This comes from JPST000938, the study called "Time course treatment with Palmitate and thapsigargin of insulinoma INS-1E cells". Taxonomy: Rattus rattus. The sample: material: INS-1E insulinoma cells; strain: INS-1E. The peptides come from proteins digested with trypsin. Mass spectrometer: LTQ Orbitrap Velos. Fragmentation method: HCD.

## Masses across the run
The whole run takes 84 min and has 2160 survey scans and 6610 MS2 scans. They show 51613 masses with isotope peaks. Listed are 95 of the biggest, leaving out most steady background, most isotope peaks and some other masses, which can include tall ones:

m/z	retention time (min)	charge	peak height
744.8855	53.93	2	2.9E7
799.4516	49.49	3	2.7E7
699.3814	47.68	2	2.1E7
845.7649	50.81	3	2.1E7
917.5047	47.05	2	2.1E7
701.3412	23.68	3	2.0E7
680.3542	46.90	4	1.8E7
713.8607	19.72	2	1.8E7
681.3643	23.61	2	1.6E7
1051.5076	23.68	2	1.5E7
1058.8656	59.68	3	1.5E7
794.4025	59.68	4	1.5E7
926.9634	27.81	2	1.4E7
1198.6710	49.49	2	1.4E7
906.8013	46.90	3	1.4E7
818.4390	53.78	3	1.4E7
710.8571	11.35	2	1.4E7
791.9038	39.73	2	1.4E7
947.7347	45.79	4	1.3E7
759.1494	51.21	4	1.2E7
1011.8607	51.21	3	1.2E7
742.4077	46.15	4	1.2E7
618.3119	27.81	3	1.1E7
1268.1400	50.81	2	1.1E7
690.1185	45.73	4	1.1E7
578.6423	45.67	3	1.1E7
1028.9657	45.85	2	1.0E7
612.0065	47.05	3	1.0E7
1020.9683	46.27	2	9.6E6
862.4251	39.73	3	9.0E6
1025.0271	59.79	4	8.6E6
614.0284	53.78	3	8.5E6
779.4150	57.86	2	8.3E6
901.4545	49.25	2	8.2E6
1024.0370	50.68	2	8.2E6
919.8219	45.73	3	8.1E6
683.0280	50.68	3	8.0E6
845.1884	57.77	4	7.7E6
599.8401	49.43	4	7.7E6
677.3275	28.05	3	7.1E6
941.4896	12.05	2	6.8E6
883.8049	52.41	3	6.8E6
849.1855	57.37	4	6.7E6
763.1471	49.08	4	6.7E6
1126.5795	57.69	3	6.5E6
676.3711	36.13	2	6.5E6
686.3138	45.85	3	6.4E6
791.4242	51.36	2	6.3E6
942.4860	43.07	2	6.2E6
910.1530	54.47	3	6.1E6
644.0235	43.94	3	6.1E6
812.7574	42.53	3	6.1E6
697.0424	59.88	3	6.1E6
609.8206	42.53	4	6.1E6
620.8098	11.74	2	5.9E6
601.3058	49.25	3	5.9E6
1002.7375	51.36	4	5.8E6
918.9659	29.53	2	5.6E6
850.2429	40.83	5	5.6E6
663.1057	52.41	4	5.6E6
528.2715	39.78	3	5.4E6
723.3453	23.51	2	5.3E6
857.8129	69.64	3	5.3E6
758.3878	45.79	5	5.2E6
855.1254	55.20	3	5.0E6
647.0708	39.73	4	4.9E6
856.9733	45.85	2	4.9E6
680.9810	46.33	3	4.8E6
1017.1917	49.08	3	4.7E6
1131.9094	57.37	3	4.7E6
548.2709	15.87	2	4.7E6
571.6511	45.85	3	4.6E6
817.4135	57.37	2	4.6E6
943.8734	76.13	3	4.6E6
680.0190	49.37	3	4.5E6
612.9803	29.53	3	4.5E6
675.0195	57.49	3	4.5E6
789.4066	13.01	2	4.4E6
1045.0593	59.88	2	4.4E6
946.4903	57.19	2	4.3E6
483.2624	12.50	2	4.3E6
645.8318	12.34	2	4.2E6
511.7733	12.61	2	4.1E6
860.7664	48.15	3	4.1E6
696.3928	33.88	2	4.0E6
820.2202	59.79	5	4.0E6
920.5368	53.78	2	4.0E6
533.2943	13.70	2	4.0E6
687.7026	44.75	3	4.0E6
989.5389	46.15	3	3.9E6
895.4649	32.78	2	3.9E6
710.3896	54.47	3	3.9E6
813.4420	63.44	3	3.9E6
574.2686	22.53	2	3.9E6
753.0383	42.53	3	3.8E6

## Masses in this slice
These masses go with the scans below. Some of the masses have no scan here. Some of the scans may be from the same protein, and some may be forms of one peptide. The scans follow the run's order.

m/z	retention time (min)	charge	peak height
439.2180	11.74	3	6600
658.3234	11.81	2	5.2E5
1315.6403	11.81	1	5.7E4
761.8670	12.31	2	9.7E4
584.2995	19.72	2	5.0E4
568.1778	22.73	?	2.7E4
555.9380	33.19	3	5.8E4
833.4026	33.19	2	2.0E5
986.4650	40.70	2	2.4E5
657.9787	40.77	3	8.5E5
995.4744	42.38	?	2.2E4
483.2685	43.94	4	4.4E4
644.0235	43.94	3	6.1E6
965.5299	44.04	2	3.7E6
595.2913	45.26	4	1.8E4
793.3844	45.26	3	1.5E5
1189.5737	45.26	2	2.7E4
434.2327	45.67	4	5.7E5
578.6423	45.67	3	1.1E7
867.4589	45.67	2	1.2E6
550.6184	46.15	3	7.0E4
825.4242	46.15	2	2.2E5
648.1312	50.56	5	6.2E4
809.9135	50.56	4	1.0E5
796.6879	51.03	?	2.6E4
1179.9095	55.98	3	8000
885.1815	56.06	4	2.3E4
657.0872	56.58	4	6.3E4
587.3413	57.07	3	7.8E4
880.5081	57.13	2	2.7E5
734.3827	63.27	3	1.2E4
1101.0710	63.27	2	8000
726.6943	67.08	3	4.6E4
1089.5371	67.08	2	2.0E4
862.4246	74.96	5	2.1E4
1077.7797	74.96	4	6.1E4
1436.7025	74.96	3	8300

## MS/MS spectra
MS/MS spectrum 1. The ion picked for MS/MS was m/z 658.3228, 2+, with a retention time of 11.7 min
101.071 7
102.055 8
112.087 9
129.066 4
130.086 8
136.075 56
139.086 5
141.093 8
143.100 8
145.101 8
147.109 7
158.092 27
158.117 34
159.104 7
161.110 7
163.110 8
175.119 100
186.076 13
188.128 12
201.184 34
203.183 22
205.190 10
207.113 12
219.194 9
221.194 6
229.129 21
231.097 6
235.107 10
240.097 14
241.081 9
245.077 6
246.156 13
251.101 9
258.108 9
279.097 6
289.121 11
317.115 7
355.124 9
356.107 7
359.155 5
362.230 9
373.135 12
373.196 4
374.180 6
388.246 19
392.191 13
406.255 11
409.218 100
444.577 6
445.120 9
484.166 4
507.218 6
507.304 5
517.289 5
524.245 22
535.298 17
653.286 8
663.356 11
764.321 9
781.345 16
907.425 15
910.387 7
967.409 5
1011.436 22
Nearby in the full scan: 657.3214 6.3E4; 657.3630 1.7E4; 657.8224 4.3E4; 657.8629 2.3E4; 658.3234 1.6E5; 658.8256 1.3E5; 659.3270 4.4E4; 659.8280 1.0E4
Fragment ions: 101.071 immonium Q; 102.055 immonium E; 112.087 immonium R-NH3; 136.075 immonium Y; 158.092 y1-NH3; 175.119 y1; 207.113 internal-YA-CO; 229.129 y2-NH3; 235.107 internal-YA; 240.097 internal-EQ-H2O; 245.077 internal-ED; 246.156 y2; 251.101 internal-DY-CO; 258.108 internal-EQ; 279.097 internal-DY; 355.124 internal-QED-H2O; 373.135 internal-QED; 392.191 y3-NH3; 406.255 b1; 409.218 y3; 507.218 y4-NH3; 507.304 a2; 517.289 b2-H2O; 524.245 y4; 535.298 b2; 653.286 y5; 663.356 b3; 764.321 y6-NH3; 781.345 y6; 907.425 b5; 910.387 y7
Suggested sequence: [iTRAQ8plex]-TEQEDYAR
Posterior probability: 99%
From: Threonine--tRNA ligase, mitochondrial (Tars2, Q68FW7, Rattus norvegicus)

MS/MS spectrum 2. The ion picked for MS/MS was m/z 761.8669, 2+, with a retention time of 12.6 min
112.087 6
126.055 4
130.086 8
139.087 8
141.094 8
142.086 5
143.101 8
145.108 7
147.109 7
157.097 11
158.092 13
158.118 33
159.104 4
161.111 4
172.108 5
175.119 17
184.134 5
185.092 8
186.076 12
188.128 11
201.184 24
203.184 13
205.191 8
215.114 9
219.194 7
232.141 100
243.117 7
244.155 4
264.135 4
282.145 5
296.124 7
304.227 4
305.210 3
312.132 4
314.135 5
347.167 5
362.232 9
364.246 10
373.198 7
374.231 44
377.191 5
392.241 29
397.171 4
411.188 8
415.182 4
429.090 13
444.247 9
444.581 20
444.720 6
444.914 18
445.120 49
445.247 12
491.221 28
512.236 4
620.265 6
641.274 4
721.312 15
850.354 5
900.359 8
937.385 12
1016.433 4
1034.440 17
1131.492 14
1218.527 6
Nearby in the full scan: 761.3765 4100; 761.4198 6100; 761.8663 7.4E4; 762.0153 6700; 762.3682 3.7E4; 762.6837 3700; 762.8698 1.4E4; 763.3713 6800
Fragment ions: 112.087 immonium R-NH3; 158.092 y1-NH3; 175.119 y1; 215.114 y2-NH3; 232.141 y2; 264.135 internal-PPS-H2O; 282.145 internal-PPS; 296.124 internal-PSE-H2O; 305.210 intact tag; 314.135 internal-PSE; 347.167 y3; 364.246 a1; 392.241 b1; 411.188 internal-PPSE; 415.182 internal-PSET; 491.221 y5; 512.236 internal-PPSET; 620.265 y6; 641.274 internal-PPSETE; 721.312 y7; 850.354 y8; 937.385 y9; 1016.433 y10-H2O; 1034.440 y10; 1131.492 y11
Suggested sequence: [iTRAQ8plex]-SPPSETEGSDGR
Posterior probability: 99%
From: Phosphatidylinositol 5-phosphate 4-kinase type-2 gamma (Pip4k2c, O88370, Rattus norvegicus)

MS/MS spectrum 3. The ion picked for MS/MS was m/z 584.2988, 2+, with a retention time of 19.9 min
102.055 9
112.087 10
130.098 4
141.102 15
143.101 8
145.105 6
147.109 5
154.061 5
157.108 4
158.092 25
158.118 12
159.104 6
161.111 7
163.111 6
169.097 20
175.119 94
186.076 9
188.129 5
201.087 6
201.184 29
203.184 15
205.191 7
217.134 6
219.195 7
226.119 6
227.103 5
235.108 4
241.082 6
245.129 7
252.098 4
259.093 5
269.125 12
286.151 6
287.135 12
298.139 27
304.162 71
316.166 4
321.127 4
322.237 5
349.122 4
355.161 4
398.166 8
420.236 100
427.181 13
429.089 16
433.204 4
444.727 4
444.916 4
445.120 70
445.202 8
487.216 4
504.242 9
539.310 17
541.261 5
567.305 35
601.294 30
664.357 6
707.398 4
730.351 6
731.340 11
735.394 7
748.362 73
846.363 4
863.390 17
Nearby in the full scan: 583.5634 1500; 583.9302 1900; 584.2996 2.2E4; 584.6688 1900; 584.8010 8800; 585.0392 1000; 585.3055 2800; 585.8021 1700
Fragment ions: 102.055 immonium E; 112.087 immonium R-NH3; 141.102 internal-PA-CO; 157.108 y1-H2O; 158.092 y1-NH3; 169.097 internal-PA; 175.119 y1; 201.087 internal-AE; 217.134 internal-FP-CO; 241.082 internal-EE-H2O; 245.129 internal-FP; 259.093 internal-EE; 286.151 y2-H2O; 287.135 y2-NH3; 298.139 internal-PAE; 304.162 y2; 316.166 internal-FPA; 420.236 b1; 427.181 internal-PAEE; 433.204 y3; 445.202 internal-FPAE; 487.216 y4-NH3; 504.242 y4; 539.310 a2; 567.305 b2; 601.294 y5; 664.357 b3; 707.398 a4; 730.351 y6-H2O; 731.340 y6-NH3; 735.394 b4; 748.362 y6
Suggested sequence: [iTRAQ8plex]-DFPAEER
Posterior probability: 99%
From: phosphatidate phosphatase (Lpin3, A0A8I6AUU1, Rattus norvegicus)

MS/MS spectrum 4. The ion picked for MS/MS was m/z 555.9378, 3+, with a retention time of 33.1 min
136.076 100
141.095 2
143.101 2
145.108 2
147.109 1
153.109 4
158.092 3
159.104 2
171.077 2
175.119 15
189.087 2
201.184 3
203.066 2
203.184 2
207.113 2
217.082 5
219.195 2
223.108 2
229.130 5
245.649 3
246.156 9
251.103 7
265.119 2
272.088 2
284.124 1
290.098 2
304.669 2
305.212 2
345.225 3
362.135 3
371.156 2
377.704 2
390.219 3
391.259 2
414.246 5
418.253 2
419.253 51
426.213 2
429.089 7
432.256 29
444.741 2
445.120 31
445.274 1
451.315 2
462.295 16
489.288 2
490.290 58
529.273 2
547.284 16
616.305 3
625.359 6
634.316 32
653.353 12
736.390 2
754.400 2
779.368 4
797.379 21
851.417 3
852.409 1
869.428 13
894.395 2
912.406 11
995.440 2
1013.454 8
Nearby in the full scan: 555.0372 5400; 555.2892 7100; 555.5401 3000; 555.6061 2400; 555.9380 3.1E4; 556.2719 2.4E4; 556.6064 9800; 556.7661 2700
Fragment ions: 136.076 immonium Y; 158.092 y1-NH3; 175.119 y1; 189.087 internal-TD-CO; 203.066 internal-SD; 217.082 internal-TD; 223.108 internal-YS-CO; 229.130 y2-NH3; 246.156 y2; 251.103 internal-YS; 265.119 internal-YT; 272.088 internal-SDS-H2O; 290.098 internal-SDS; 305.212 intact tag; 345.225 y3; 391.259 a1; 414.246 y4-H2O; 419.253 b1; 432.256 y4; 462.295 a2; 490.290 b2; 529.273 y5-H2O; 547.284 y5; 616.305 y6-H2O; 625.359 a3; 634.316 y6; 653.353 b3; 736.390 b4-H2O; 754.400 b4; 779.368 y7-H2O; 797.379 y7; 851.417 b5-H2O; 852.409 b5-NH3; 869.428 b5; 894.395 y8-H2O; 912.406 y8; 995.440 y9-H2O; 1013.454 y9
Suggested sequence: [iTRAQ8plex]-NAYTDYSDSVAR
Posterior probability: 99%
From: Transmembrane anterior posterior transformation 1 (Tapt1, A0A8I6A632, Rattus norvegicus)

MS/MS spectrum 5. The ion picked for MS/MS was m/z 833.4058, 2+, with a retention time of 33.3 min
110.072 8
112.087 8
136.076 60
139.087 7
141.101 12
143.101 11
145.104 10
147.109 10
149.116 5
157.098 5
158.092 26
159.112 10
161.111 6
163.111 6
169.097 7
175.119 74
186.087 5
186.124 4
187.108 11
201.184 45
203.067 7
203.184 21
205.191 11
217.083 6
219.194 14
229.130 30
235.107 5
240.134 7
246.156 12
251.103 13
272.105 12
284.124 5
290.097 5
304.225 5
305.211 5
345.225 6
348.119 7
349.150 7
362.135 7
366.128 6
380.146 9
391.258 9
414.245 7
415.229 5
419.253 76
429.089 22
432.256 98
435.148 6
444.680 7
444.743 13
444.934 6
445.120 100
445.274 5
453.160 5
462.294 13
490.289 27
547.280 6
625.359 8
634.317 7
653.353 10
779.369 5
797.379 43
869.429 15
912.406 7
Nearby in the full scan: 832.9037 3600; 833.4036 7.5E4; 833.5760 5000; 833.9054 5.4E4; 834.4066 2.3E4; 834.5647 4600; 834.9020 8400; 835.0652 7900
Same neutral mass as scan 4, in a different charge state and at about the same time. Recurring here: that scan's y1, y2, y3, y4, y5, y6, y7 and y8.
Fragment ions: 112.087 immonium R-NH3; 136.076 immonium Y; 158.092 y1-NH3; 159.112 internal-SV-CO; 169.097 internal-SV-H2O; 175.119 y1; 187.108 internal-SV; 203.067 internal-SD; 217.083 internal-TD; 229.130 y2-NH3; 235.107 internal-AY; 246.156 y2; 251.103 internal-YS; 290.097 internal-SDS; 305.211 intact tag; 345.225 y3; 348.119 internal-DYS-H2O; 362.135 internal-YTD-H2O; 366.128 internal-DYS; 380.146 internal-YTD; 391.258 a1; 414.245 y4-H2O; 415.229 y4-NH3; 419.253 b1; 432.256 y4; 453.160 internal-YSDS; 462.294 a2; 490.289 b2; 547.280 y5; 625.359 a3; 634.317 y6; 653.353 b3; 779.369 y7-H2O; 797.379 y7; 869.429 b5; 912.406 y8
Suggested sequence: [iTRAQ8plex]-NAYTDYSDSVAR
Posterior probability: 99%
From: Transmembrane anterior posterior transformation 1 (Tapt1, A0A8I6A632, Rattus norvegicus)

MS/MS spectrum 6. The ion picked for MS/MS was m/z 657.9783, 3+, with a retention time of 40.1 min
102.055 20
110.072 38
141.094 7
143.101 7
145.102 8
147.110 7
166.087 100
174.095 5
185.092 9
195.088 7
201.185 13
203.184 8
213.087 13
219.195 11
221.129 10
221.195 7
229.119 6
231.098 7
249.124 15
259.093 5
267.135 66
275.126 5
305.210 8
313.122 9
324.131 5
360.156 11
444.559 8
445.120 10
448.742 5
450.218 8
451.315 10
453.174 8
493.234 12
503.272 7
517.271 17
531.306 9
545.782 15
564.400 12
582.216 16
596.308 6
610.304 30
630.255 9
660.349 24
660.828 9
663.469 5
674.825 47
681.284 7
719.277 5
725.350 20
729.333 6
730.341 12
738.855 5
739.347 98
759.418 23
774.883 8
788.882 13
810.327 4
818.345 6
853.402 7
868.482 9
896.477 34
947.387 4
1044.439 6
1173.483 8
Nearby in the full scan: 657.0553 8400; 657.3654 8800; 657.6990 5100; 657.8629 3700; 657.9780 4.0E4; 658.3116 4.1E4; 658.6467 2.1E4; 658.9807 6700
Fragment ions: 102.055 immonium E; 110.072 immonium H; 166.087 y1; 195.088 internal-HG; 213.087 internal-ET-H2O; 229.119 internal-EV; 231.098 internal-ET; 249.124 y2-H2O; 259.093 internal-EE; 267.135 y2; 275.126 internal-HH; 305.210 intact tag; 324.131 internal-HGE; 448.742 b5 2+; 453.174 internal-HGEE; 517.271 b6 2+; 531.306 b2; 545.782 b7 2+; 610.304 b8 2+; 660.349 b3; 674.825 b9 2+; 730.341 b10-H2O 2+; 739.347 b10 2+; 759.418 b4; 788.882 b11 2+; 853.402 b12 2+; 868.482 a5; 896.477 b5
Suggested sequence: [iTRAQ8plex]-PEEVHHGEEEVETF
Posterior probability: 99%
From: Heat shock protein HSP 90-beta (Hsp90ab1, P34058, Rattus norvegicus)

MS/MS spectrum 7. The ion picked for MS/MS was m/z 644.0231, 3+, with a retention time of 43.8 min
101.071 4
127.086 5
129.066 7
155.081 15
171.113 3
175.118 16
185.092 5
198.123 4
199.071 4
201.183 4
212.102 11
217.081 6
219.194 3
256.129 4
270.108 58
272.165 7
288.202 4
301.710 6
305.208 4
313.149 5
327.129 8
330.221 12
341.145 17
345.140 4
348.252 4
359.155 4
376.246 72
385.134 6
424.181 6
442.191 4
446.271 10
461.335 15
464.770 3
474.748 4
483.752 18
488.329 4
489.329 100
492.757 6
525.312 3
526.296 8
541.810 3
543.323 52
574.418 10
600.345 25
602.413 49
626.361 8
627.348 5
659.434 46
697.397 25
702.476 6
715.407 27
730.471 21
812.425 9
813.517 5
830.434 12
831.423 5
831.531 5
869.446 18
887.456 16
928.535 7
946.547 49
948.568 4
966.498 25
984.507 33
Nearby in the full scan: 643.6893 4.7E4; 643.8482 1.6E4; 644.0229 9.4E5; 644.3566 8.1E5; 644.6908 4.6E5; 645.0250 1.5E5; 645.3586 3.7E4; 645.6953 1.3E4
Fragment ions: 101.071 internal-GA-CO; 127.086 internal-PG-CO; 129.066 internal-GA; 155.081 internal-PG; 171.113 internal-IG; 175.118 y1; 199.071 internal-TD-H2O; 217.081 internal-TD; 256.129 internal-TPG; 270.108 internal-DPG; 272.165 y5 2+; 288.202 y2; 305.208 intact tag; 341.145 internal-PGDA; 345.140 internal-GATD; 348.252 a1; 376.246 b1; 385.134 internal-DPGD; 442.191 internal-PGDAT; 446.271 y4; 461.335 a2; 483.752 y10-H2O 2+; 489.329 b2; 492.757 y10 2+; 525.312 y5-H2O; 526.296 y5-NH3; 543.323 y5; 574.418 a3; 602.413 b3; 626.361 y6-H2O; 627.348 y6-NH3; 659.434 b4; 697.397 y7-H2O; 702.476 a5; 715.407 y7; 730.471 b5; 812.425 y8-H2O; 813.517 b6-H2O; 830.434 y8; 831.423 y8 iso1; 869.446 y9-H2O; 887.456 y9; 928.535 b7-H2O; 946.547 b7; 966.498 y10-H2O; 984.507 y10
Suggested sequence: [iTRAQ8plex]-ALIGATDPGDATPGTIR
Posterior probability: 99%
From: Nucleoside diphosphate kinase (Nme3, Q99NI1, Rattus norvegicus)

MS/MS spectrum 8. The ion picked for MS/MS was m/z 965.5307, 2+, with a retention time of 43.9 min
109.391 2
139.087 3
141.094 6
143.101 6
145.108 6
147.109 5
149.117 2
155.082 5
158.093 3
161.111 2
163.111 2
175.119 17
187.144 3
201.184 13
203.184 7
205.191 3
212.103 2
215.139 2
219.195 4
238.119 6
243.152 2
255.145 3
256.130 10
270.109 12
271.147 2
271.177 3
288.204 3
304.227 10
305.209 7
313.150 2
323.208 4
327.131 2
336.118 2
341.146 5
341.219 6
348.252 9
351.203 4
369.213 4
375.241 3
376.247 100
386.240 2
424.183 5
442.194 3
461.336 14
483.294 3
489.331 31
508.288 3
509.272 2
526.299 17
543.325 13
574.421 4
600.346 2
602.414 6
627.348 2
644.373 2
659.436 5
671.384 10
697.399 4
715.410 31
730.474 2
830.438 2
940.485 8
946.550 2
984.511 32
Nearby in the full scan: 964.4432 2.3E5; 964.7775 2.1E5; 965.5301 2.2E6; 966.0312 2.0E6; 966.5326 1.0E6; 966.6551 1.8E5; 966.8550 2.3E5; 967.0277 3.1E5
The same neutral mass as scan 7, in a different charge state and at about the same time. Shared peaks include scan 7's b5, b7, y1, y2, y5, y7, y8 and y10.
Fragment ions: 155.082 internal-PG; 158.093 y1-NH3; 175.119 y1; 187.144 internal-TI-CO; 215.139 internal-TI; 238.119 internal-TPG-H2O; 256.130 internal-TPG; 270.109 internal-DPG; 271.177 y2-NH3; 288.204 y2; 305.209 intact tag; 341.146 internal-PGDA; 348.252 a1; 369.213 internal-PGTI; 376.247 b1; 442.194 internal-PGDAT; 461.336 a2; 489.331 b2; 526.299 y5-NH3; 543.325 y5; 574.421 a3; 602.414 b3; 627.348 y6-NH3; 644.373 y6; 659.436 b4; 697.399 y7-H2O; 715.410 y7; 730.474 b5; 830.438 y8; 946.550 b7; 984.511 y10
Suggested sequence: [iTRAQ8plex]-ALIGATDPGDATPGTIR
Posterior probability: 99%
From: Nucleoside diphosphate kinase (Nme3, Q99NI1, Rattus norvegicus)

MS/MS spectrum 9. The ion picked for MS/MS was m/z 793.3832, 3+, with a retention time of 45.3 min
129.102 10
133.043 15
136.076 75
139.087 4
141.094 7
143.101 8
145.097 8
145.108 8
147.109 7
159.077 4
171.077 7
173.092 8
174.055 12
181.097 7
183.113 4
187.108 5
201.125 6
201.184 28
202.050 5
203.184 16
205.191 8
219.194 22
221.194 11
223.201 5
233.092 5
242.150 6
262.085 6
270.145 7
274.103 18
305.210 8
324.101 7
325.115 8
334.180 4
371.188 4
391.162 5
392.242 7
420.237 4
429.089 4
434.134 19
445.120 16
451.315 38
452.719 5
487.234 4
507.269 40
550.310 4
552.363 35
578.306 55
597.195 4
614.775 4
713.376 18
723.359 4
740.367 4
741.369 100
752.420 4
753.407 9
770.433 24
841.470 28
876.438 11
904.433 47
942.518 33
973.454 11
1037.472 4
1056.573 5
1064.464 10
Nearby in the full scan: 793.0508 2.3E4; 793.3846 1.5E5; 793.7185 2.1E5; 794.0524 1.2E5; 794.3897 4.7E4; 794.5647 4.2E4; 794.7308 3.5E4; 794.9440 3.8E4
Fragment ions: 133.043 immonium C(cam); 136.076 immonium Y; 145.097 internal-TA-CO; 159.077 internal-TG; 173.092 internal-TA; 183.113 internal-VT-H2O; 201.125 internal-VT; 262.085 internal-C[Carbamidomethyl]T; 274.103 internal-TGD; 305.210 intact tag; 324.101 internal-YC[Carbamidomethyl]; 391.162 internal-TAW[Dioxidation]; 392.242 b1; 434.134 internal-C[Carbamidomethyl]TGD; 451.315 y1; 507.269 b2; 550.310 a3; 552.363 y2; 578.306 b3; 713.376 a4; 723.359 b4-H2O; 741.369 b4; 752.420 y3-H2O; 753.407 y3-NH3; 770.433 y3; 841.470 y4; 876.438 a5; 904.433 b5; 942.518 y5; 1064.464 b6
Suggested sequence: [iTRAQ8plex]-SDAYYC[Carbamidomethyl]TGDVTAW[Dioxidation]TK[iTRAQ8plex]
Posterior probability: 90%
From: Poly [ADP-ribose] polymerase 1 (Parp1, P27008, Rattus norvegicus)

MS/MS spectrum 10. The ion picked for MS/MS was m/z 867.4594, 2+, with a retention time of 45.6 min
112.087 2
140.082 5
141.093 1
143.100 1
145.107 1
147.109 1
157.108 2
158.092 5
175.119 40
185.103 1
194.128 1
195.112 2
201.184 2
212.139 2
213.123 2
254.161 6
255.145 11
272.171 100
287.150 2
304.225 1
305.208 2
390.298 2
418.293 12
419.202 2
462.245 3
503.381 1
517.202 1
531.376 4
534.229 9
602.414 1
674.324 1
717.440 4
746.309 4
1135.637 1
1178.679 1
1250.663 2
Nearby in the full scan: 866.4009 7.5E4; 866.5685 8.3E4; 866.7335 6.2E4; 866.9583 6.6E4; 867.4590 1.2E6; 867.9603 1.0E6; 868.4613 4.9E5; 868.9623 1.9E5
Fragment ions: 112.087 immonium R-NH3; 157.108 y1-H2O; 158.092 y1-NH3; 175.119 y1; 254.161 y2-H2O; 255.145 y2-NH3; 272.171 y2; 305.208 intact tag; 390.298 a1; 418.293 b1; 419.202 internal-DFR; 503.381 a2; 531.376 b2; 534.229 internal-DFRD; 602.414 b3; 717.440 b4; 1135.637 b7; 1250.663 b8
Suggested sequence: [iTRAQ8plex]-LIADFRDDPDPR
Posterior probability: 99%
From: Aspartate aminotransferase, cytoplasmic (Got1, P13221, Rattus norvegicus)

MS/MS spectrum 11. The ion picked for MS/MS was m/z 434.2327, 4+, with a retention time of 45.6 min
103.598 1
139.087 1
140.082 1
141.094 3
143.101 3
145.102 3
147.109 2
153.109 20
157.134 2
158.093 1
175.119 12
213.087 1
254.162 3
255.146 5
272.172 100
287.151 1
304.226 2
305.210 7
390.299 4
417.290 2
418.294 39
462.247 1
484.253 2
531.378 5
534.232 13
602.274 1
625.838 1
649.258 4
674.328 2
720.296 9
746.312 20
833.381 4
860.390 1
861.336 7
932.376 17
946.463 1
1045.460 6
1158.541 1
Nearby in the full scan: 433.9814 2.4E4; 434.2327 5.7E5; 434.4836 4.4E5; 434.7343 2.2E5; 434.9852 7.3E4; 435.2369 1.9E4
Same neutral mass as scan 10, in a different charge state and at about the same time. Recurring here: scan 10's b1, b2, y1 and y2.
Fragment ions: 158.093 y1-NH3; 175.119 y1; 213.087 internal-DP; 254.162 y2-H2O; 255.146 y2-NH3; 272.172 y2; 305.210 intact tag; 390.299 a1; 418.294 b1; 484.253 y4; 531.378 b2; 534.232 internal-DFRD; 602.274 y10 2+; 625.838 b8 2+
Suggested sequence: [iTRAQ8plex]-LIADFRDDPDPR
Posterior probability: 90%
From: Aspartate aminotransferase, cytoplasmic (Got1, P13221, Rattus norvegicus)

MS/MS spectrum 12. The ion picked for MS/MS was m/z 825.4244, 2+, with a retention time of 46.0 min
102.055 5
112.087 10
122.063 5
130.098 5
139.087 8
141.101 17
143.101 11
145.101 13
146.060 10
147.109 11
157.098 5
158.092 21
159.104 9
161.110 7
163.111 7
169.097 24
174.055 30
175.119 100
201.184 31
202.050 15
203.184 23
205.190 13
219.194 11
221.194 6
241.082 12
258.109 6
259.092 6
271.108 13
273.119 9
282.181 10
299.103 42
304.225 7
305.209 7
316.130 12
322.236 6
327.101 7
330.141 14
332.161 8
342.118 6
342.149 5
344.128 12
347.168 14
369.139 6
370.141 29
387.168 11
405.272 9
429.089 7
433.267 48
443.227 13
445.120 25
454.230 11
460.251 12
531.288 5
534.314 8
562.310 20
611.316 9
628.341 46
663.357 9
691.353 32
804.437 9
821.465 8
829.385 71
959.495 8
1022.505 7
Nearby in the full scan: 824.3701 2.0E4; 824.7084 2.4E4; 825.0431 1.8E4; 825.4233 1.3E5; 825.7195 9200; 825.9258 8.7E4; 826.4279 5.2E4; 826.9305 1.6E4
Fragment ions: 102.055 immonium E; 112.087 immonium R-NH3; 141.101 internal-PA-CO; 158.092 y1-NH3; 169.097 internal-PA; 175.119 y1; 241.082 internal-EE-H2O; 259.092 internal-EE; 273.119 y2-NH3; 282.181 internal-PAL; 305.209 intact tag; 316.130 internal-W[Dioxidation]P; 330.141 y3-NH3; 332.161 internal-IW[Dioxidation]; 347.168 y3; 387.168 internal-W[Dioxidation]PA; 405.272 a1; 433.267 b1; 443.227 y4-NH3; 454.230 internal-PALGD; 460.251 y4; 531.288 y5; 534.314 a2; 562.310 b2; 611.316 y6-NH3; 628.341 y6; 663.357 a3; 691.353 b3; 804.437 b4; 829.385 y7-NH3; 959.495 y8; 1022.505 b5
Suggested sequence: [iTRAQ8plex]-QEEIW[Dioxidation]PALGDR
Posterior probability: 90%
From: Huntingtin (Htt, P51111, Rattus norvegicus)

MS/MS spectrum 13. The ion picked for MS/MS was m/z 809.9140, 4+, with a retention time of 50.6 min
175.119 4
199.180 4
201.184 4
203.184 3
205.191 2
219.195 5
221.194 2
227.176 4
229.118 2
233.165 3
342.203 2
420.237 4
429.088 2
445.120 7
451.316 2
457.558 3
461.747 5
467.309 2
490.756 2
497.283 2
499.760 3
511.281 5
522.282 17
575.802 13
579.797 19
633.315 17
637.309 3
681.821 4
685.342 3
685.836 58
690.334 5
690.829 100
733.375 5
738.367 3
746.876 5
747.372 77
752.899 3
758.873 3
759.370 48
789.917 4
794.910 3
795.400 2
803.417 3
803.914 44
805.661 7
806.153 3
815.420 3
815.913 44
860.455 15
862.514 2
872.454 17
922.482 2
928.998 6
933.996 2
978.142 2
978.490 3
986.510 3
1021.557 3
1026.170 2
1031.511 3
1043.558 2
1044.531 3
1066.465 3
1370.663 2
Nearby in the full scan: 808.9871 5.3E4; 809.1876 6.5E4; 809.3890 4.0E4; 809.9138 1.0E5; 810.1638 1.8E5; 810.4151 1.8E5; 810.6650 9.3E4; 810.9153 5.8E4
Fragment ions: 175.119 y1; 199.180 internal-LI-CO; 227.176 internal-LI; 229.118 internal-VE; 342.203 internal-DLI; 420.237 b1; 457.558 y8 3+; 461.747 b6 2+; 511.281 b7 2+; 522.282 y5 2+; 575.802 b8 2+; 579.797 y6 2+; 633.315 b9 2+; 637.309 y7 2+; 681.821 b10-H2O 2+; 685.836 y8 2+; 690.829 b10 2+; 738.367 b11-H2O 2+; 747.372 b11 2+; 759.370 y9 2+; 794.910 b12-H2O 2+; 795.400 b12-NH3 2+; 803.914 b12 2+; 805.661 p-NH3 4+; 815.913 y10 2+; 860.455 b13 2+; 872.454 y11 2+; 922.482 b6; 928.998 y12 2+; 933.996 b14 2+; 986.510 y13 2+; 1021.557 b7; 1031.511 b16-NH3 2+; 1043.558 y5; 1370.663 y8
Suggested sequence: [iTRAQ8plex]-DRTSGTVEDDLIIFPDDC[Carbamidomethyl]EFK[iTRAQ8plex]R
Posterior probability: 99%
From: Proteasomal ubiquitin receptor ADRM1 (Adrm1, Q9JMB5, Rattus norvegicus)

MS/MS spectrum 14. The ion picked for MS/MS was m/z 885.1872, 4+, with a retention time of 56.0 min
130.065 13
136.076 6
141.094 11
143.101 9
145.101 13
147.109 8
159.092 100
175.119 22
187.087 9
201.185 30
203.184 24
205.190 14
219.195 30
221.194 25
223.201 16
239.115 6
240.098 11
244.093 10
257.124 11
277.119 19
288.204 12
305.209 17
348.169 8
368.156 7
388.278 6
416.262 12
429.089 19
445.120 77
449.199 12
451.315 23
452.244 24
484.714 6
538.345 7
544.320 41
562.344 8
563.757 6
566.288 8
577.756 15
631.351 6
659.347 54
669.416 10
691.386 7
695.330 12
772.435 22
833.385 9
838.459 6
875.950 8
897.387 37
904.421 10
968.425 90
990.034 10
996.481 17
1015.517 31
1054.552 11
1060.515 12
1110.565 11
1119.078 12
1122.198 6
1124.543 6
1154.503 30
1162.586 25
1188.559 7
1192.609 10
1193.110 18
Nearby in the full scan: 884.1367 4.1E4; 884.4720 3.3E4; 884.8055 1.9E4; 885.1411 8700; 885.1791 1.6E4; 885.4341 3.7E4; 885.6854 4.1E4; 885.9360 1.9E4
Fragment ions: 159.092 immonium W; 175.119 y1; 244.093 internal-NE; 257.124 internal-QQ; 277.119 internal-FE; 288.204 y2; 305.209 intact tag; 416.262 y3; 452.244 b1; 544.320 y4; 562.344 internal-EK[iTRAQ8plex]; 566.288 b2; 659.347 y5; 691.386 internal-EEK[iTRAQ8plex]; 695.330 b3; 772.435 y6; 833.385 b5-CH4SO; 838.459 internal-FEEK[iTRAQ8plex]; 897.387 b5; 904.421 b6-CH4SO; 968.425 b6; 990.034 y13 2+; 996.481 b11 2+; 1015.517 y8; 1054.552 y14 2+; 1060.515 b12 2+; 1110.565 y15-NH3 2+; 1119.078 y15 2+; 1124.543 b13 2+; 1154.503 b7; 1162.586 y9; 1188.559 b14 2+; 1192.609 y16 2+; 1193.110 y16 2+ iso1
Suggested sequence: [iTRAQ8plex]-M[Oxidation]NESDAWFEEK[iTRAQ8plex]QQQFENLDQQLR
Posterior probability: 99%
From: Sorting nexin-2 (Snx2, F7ENB2, Rattus norvegicus)

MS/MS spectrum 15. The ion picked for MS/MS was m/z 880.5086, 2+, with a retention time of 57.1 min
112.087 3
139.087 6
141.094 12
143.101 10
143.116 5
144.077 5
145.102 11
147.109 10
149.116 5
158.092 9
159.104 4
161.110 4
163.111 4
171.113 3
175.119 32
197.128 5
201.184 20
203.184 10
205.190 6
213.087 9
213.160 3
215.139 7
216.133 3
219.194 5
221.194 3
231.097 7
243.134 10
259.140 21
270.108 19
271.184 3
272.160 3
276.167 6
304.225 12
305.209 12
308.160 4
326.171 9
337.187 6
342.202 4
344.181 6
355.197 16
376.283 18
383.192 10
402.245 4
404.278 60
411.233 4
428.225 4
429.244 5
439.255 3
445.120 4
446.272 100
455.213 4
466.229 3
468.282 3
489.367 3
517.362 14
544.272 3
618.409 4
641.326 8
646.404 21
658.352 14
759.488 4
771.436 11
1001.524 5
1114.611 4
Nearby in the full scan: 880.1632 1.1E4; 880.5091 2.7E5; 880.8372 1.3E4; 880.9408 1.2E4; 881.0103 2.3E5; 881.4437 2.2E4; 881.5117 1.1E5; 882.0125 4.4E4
Fragment ions: 112.087 immonium R-NH3; 143.116 internal-GI-CO; 158.092 y1-NH3; 171.113 internal-GI; 175.119 y1; 197.128 internal-IT-H2O; 213.087 internal-PD; 215.139 internal-IT; 231.097 internal-TE; 243.134 internal-LE; 259.140 y2-NH3; 270.108 internal-PDG; 272.160 internal-GIT; 276.167 y2; 305.209 intact tag; 326.171 internal-LPD; 344.181 internal-EIT; 376.283 a1; 383.192 internal-LPDG; 404.278 b1; 429.244 y4-NH3; 446.272 y4; 455.213 internal-ELPD; 489.367 a2; 517.362 b2; 544.272 y5-NH3; 618.409 a3; 641.326 y6-NH3; 646.404 b3; 658.352 y6; 759.488 b4; 771.436 y7; 1001.524 y9; 1114.611 y10
Suggested sequence: [iTRAQ8plex]-VLEITELPDGITR
Posterior probability: 99%
From: R3H domain containing 1 (R3hdm1, F1LNT3, Rattus norvegicus)

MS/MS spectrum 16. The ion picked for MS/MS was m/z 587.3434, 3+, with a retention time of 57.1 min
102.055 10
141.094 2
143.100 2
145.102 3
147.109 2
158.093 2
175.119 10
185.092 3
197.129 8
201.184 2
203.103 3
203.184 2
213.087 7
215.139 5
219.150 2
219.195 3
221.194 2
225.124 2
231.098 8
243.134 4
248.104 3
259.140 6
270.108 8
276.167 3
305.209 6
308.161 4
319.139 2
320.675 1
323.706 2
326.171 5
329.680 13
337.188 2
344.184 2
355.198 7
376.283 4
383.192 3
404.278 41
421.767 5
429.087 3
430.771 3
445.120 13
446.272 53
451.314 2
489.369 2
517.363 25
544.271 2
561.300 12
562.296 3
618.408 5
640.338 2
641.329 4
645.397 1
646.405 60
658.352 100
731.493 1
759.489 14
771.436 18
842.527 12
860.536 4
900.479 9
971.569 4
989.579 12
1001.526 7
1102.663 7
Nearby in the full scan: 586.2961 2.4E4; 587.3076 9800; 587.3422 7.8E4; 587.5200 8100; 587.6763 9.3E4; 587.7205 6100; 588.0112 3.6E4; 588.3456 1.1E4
Same neutral mass as scan 15, at another charge and at about the same time. The peaks in common include scan 15's b3, b4, y1, y2, y4, y6, y7 and y9.
Fragment ions: 102.055 immonium E; 158.093 y1-NH3; 175.119 y1; 185.092 internal-PD-CO; 197.129 internal-IT-H2O; 203.103 internal-TE-CO; 213.087 internal-PD; 215.139 internal-IT; 225.124 internal-LE-H2O; 231.098 internal-TE; 243.134 internal-LE; 259.140 y2-NH3; 270.108 internal-PDG; 276.167 y2; 305.209 intact tag; 320.675 y6-H2O 2+; 326.171 internal-LPD; 329.680 y6 2+; 344.184 internal-EIT; 376.283 a1; 383.192 internal-LPDG; 404.278 b1; 446.272 y4; 489.369 a2; 517.363 b2; 544.271 y5-NH3; 561.300 y5; 562.296 y5 iso1; 618.408 a3; 640.338 y6-H2O; 641.329 y6-NH3; 646.405 b3; 658.352 y6; 731.493 a4; 759.489 b4; 771.436 y7; 842.527 b5-H2O; 860.536 b5; 900.479 y8; 971.569 b6-H2O; 989.579 b6; 1001.526 y9; 1102.663 b7
Suggested sequence: [iTRAQ8plex]-VLEITELPDGITR
Posterior probability: 99%
From: R3H domain containing 1 (R3hdm1, F1LNT3, Rattus norvegicus)

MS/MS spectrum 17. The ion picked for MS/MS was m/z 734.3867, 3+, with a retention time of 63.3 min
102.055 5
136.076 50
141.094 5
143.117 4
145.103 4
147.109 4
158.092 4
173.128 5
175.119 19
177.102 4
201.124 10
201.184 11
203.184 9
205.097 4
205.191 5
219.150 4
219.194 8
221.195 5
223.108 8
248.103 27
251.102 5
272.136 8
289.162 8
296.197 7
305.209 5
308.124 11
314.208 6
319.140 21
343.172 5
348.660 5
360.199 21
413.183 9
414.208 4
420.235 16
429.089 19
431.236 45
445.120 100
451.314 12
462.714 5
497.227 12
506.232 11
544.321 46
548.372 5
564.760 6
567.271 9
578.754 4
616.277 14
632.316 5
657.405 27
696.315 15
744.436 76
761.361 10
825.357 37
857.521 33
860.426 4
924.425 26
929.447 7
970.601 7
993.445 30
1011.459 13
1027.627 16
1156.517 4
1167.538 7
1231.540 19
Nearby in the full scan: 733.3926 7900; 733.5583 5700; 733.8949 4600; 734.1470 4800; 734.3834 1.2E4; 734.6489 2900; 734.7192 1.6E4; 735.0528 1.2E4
Fragment ions: 102.055 immonium E; 136.076 immonium Y; 158.092 y1-NH3; 173.128 internal-LS-CO; 175.119 y1; 201.124 internal-LS; 223.108 internal-SY-CO; 251.102 internal-SY; 272.136 y2-NH3; 289.162 y2; 296.197 internal-LLS-H2O; 305.209 intact tag; 308.124 internal-SYG; 314.208 internal-LLS; 343.172 y3-NH3; 360.199 y3; 414.208 y4-NH3; 420.235 b1; 431.236 y4; 544.321 y5; 567.271 b2; 632.316 b3-CH4SO; 657.405 y6; 696.315 b3; 744.436 y7; 761.361 b4-CH4SO; 825.357 b4; 857.521 y8; 860.426 b5-CH4SO; 924.425 b5; 970.601 y9; 993.445 b6-H2O; 1011.459 b6; 1027.627 y10; 1156.517 b7-H2O; 1167.538 b8-CH4SO; 1231.540 b8
Suggested sequence: [iTRAQ8plex]-DM[Oxidation]EEVSYGLLSLLAANR
Posterior probability: 99%
From: Kinetochore protein Spc24 (Spc24, D4A1C5, Rattus norvegicus)

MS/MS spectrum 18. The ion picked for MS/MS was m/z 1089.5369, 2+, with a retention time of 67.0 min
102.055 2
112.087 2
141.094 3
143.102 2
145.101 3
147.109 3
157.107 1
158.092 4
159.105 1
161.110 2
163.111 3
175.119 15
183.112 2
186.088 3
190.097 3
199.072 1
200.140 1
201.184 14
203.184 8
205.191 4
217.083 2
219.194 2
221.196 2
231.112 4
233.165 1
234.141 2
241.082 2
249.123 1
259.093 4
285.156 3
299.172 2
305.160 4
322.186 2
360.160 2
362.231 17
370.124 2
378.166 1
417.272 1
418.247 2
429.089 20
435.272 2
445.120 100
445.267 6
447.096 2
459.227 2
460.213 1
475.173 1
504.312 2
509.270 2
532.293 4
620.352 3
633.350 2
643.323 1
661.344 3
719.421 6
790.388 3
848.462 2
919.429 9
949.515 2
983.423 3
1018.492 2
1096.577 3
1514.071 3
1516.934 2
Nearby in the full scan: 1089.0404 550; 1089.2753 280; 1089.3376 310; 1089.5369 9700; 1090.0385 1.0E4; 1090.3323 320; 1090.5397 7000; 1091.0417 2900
Fragment ions: 102.055 immonium E; 112.087 immonium R-NH3; 157.107 y1-H2O; 158.092 y1-NH3; 175.119 y1; 285.156 internal-VAN; 299.172 internal-ANL; 305.160 y2-NH3; 322.186 y2; 360.160 internal-FTE-H2O; 362.231 b1; 378.166 internal-FTE; 418.247 y3-NH3; 435.272 y3; 445.267 b2-CH4SO; 475.173 internal-SEEE; 509.270 b2; 532.293 y4-NH3; 620.352 y5; 661.344 b4-CH4SO; 719.421 y6; 790.388 b5-CH4SO; 848.462 y7; 919.429 b6-CH4SO; 949.515 y8; 983.423 b6; 1018.492 b7-CH4SO; 1096.577 y9
Suggested sequence: [iTRAQ8plex]-GM[Oxidation]SEEEVFTEVANLFR
Posterior probability: 99%
From: SIN3 transcription regulator family member B (Sin3b, A0ABK0LBX2, Rattus norvegicus)

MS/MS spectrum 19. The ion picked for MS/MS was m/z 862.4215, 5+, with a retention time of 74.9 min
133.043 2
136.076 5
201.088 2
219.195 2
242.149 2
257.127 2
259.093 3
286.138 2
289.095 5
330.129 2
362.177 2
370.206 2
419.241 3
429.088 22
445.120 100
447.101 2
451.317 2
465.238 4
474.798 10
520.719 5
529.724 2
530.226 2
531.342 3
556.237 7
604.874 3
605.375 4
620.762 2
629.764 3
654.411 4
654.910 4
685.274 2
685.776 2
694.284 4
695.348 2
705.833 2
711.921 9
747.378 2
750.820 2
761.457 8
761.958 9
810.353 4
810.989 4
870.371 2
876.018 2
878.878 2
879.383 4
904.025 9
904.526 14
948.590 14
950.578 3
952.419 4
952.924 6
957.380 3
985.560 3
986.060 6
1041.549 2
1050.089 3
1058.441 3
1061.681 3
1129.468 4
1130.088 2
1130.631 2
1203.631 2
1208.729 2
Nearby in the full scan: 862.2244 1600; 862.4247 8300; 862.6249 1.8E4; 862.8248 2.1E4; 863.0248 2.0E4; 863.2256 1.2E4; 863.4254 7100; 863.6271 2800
Fragment ions: 133.043 immonium C(cam); 136.076 immonium Y; 286.138 internal-GEV; 330.129 internal-AEE; 370.206 internal-LQQ; 419.241 y3; 465.238 b1; 474.798 y5 2+; 531.342 y6 2+; 604.874 y7 2+; 605.375 y7 2+ iso1; 654.411 y8 2+; 654.910 y8 2+ iso1; 695.348 b3; 711.921 y9 2+; 761.457 y10 2+; 761.958 y10 2+ iso1; 810.353 b4; 810.989 y11 2+; 904.025 y13 2+; 904.526 y13 2+ iso1; 948.590 y5; 957.380 b5; 985.560 y14 2+; 986.060 y14 2+ iso1; 1058.441 b6; 1061.681 y6; 1129.468 b7; 1208.729 y7
Suggested sequence: [iTRAQ8plex]-C[Carbamidomethyl]TEDM[Oxidation]TAEELQQFFC[Carbamidomethyl]QYGEVVDVFIPK[iTRAQ8plex]PFR
Posterior probability: 99%
From: TAR DNA-binding protein 43 (Tardbp, A0A8I6GLU8, Rattus norvegicus)

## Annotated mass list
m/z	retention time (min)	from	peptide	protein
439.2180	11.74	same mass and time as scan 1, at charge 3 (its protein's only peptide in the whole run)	[iTRAQ8plex]-TEQEDYAR	Tars2 (rests on one peptide)
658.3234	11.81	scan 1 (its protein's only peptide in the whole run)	[iTRAQ8plex]-TEQEDYAR	Tars2 (rests on one peptide)
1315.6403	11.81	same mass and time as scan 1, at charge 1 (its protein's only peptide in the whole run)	[iTRAQ8plex]-TEQEDYAR	Tars2 (rests on one peptide)
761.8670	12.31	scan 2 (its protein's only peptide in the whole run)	[iTRAQ8plex]-SPPSETEGSDGR	Pip4k2c (rests on one peptide)
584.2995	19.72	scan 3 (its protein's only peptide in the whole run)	[iTRAQ8plex]-DFPAEER	Lpin3 (rests on one peptide)
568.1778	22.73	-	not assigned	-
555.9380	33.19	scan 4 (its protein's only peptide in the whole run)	[iTRAQ8plex]-NAYTDYSDSVAR	Tapt1 (rests on one peptide)
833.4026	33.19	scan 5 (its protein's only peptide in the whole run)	[iTRAQ8plex]-NAYTDYSDSVAR	Tapt1 (rests on one peptide)
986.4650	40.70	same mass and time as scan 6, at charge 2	[iTRAQ8plex]-PEEVHHGEEEVETF	Hsp90ab1
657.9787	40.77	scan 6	[iTRAQ8plex]-PEEVHHGEEEVETF	Hsp90ab1
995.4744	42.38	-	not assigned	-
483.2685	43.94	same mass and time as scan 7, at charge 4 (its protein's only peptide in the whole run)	[iTRAQ8plex]-ALIGATDPGDATPGTIR	Nme3 (rests on one peptide)
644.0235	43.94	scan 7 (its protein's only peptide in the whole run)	[iTRAQ8plex]-ALIGATDPGDATPGTIR	Nme3 (rests on one peptide)
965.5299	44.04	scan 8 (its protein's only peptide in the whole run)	[iTRAQ8plex]-ALIGATDPGDATPGTIR	Nme3 (rests on one peptide)
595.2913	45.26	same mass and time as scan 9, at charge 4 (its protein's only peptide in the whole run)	[iTRAQ8plex]-SDAYYC[Carbamidomethyl]TGDVTAW[Dioxidation]TK[iTRAQ8plex]	Parp1 (rests on one peptide)
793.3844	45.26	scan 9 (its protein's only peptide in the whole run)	[iTRAQ8plex]-SDAYYC[Carbamidomethyl]TGDVTAW[Dioxidation]TK[iTRAQ8plex]	Parp1 (rests on one peptide)
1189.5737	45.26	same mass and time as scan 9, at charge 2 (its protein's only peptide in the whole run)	[iTRAQ8plex]-SDAYYC[Carbamidomethyl]TGDVTAW[Dioxidation]TK[iTRAQ8plex]	Parp1 (rests on one peptide)
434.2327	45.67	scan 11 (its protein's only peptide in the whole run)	[iTRAQ8plex]-LIADFRDDPDPR	Got1 (rests on one peptide)
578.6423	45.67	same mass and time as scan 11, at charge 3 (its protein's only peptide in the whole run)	[iTRAQ8plex]-LIADFRDDPDPR	Got1 (rests on one peptide)
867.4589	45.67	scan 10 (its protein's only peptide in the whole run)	[iTRAQ8plex]-LIADFRDDPDPR	Got1 (rests on one peptide)
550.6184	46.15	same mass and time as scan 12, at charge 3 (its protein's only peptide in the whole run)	[iTRAQ8plex]-QEEIW[Dioxidation]PALGDR	Htt (rests on one peptide)
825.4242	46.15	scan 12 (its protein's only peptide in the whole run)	[iTRAQ8plex]-QEEIW[Dioxidation]PALGDR	Htt (rests on one peptide)
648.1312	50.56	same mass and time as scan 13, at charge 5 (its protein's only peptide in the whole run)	[iTRAQ8plex]-DRTSGTVEDDLIIFPDDC[Carbamidomethyl]EFK[iTRAQ8plex]R	Adrm1 (rests on one peptide)
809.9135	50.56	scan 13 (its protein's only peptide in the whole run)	[iTRAQ8plex]-DRTSGTVEDDLIIFPDDC[Carbamidomethyl]EFK[iTRAQ8plex]R	Adrm1 (rests on one peptide)
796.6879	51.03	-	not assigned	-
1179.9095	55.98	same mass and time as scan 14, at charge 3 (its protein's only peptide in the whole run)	[iTRAQ8plex]-M[Oxidation]NESDAWFEEK[iTRAQ8plex]QQQFENLDQQLR	Snx2 (rests on one peptide)
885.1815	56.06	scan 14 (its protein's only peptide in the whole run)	[iTRAQ8plex]-M[Oxidation]NESDAWFEEK[iTRAQ8plex]QQQFENLDQQLR	Snx2 (rests on one peptide)
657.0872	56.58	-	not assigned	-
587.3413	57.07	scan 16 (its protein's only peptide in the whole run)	[iTRAQ8plex]-VLEITELPDGITR	R3hdm1 (rests on one peptide)
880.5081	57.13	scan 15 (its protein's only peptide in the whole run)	[iTRAQ8plex]-VLEITELPDGITR	R3hdm1 (rests on one peptide)
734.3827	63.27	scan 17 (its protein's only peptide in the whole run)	[iTRAQ8plex]-DM[Oxidation]EEVSYGLLSLLAANR	Spc24 (rests on one peptide)
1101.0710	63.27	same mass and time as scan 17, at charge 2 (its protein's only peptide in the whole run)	[iTRAQ8plex]-DM[Oxidation]EEVSYGLLSLLAANR	Spc24 (rests on one peptide)
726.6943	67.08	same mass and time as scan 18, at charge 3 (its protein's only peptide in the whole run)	[iTRAQ8plex]-GM[Oxidation]SEEEVFTEVANLFR	Sin3b (rests on one peptide)
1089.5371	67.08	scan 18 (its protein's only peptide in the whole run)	[iTRAQ8plex]-GM[Oxidation]SEEEVFTEVANLFR	Sin3b (rests on one peptide)
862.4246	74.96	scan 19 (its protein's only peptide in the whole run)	[iTRAQ8plex]-C[Carbamidomethyl]TEDM[Oxidation]TAEELQQFFC[Carbamidomethyl]QYGEVVDVFIPK[iTRAQ8plex]PFR	Tardbp (rests on one peptide)
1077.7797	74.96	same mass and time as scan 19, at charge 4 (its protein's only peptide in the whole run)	[iTRAQ8plex]-C[Carbamidomethyl]TEDM[Oxidation]TAEELQQFFC[Carbamidomethyl]QYGEVVDVFIPK[iTRAQ8plex]PFR	Tardbp (rests on one peptide)
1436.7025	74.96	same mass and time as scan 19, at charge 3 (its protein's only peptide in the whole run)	[iTRAQ8plex]-C[Carbamidomethyl]TEDM[Oxidation]TAEELQQFFC[Carbamidomethyl]QYGEVVDVFIPK[iTRAQ8plex]PFR	Tardbp (rests on one peptide)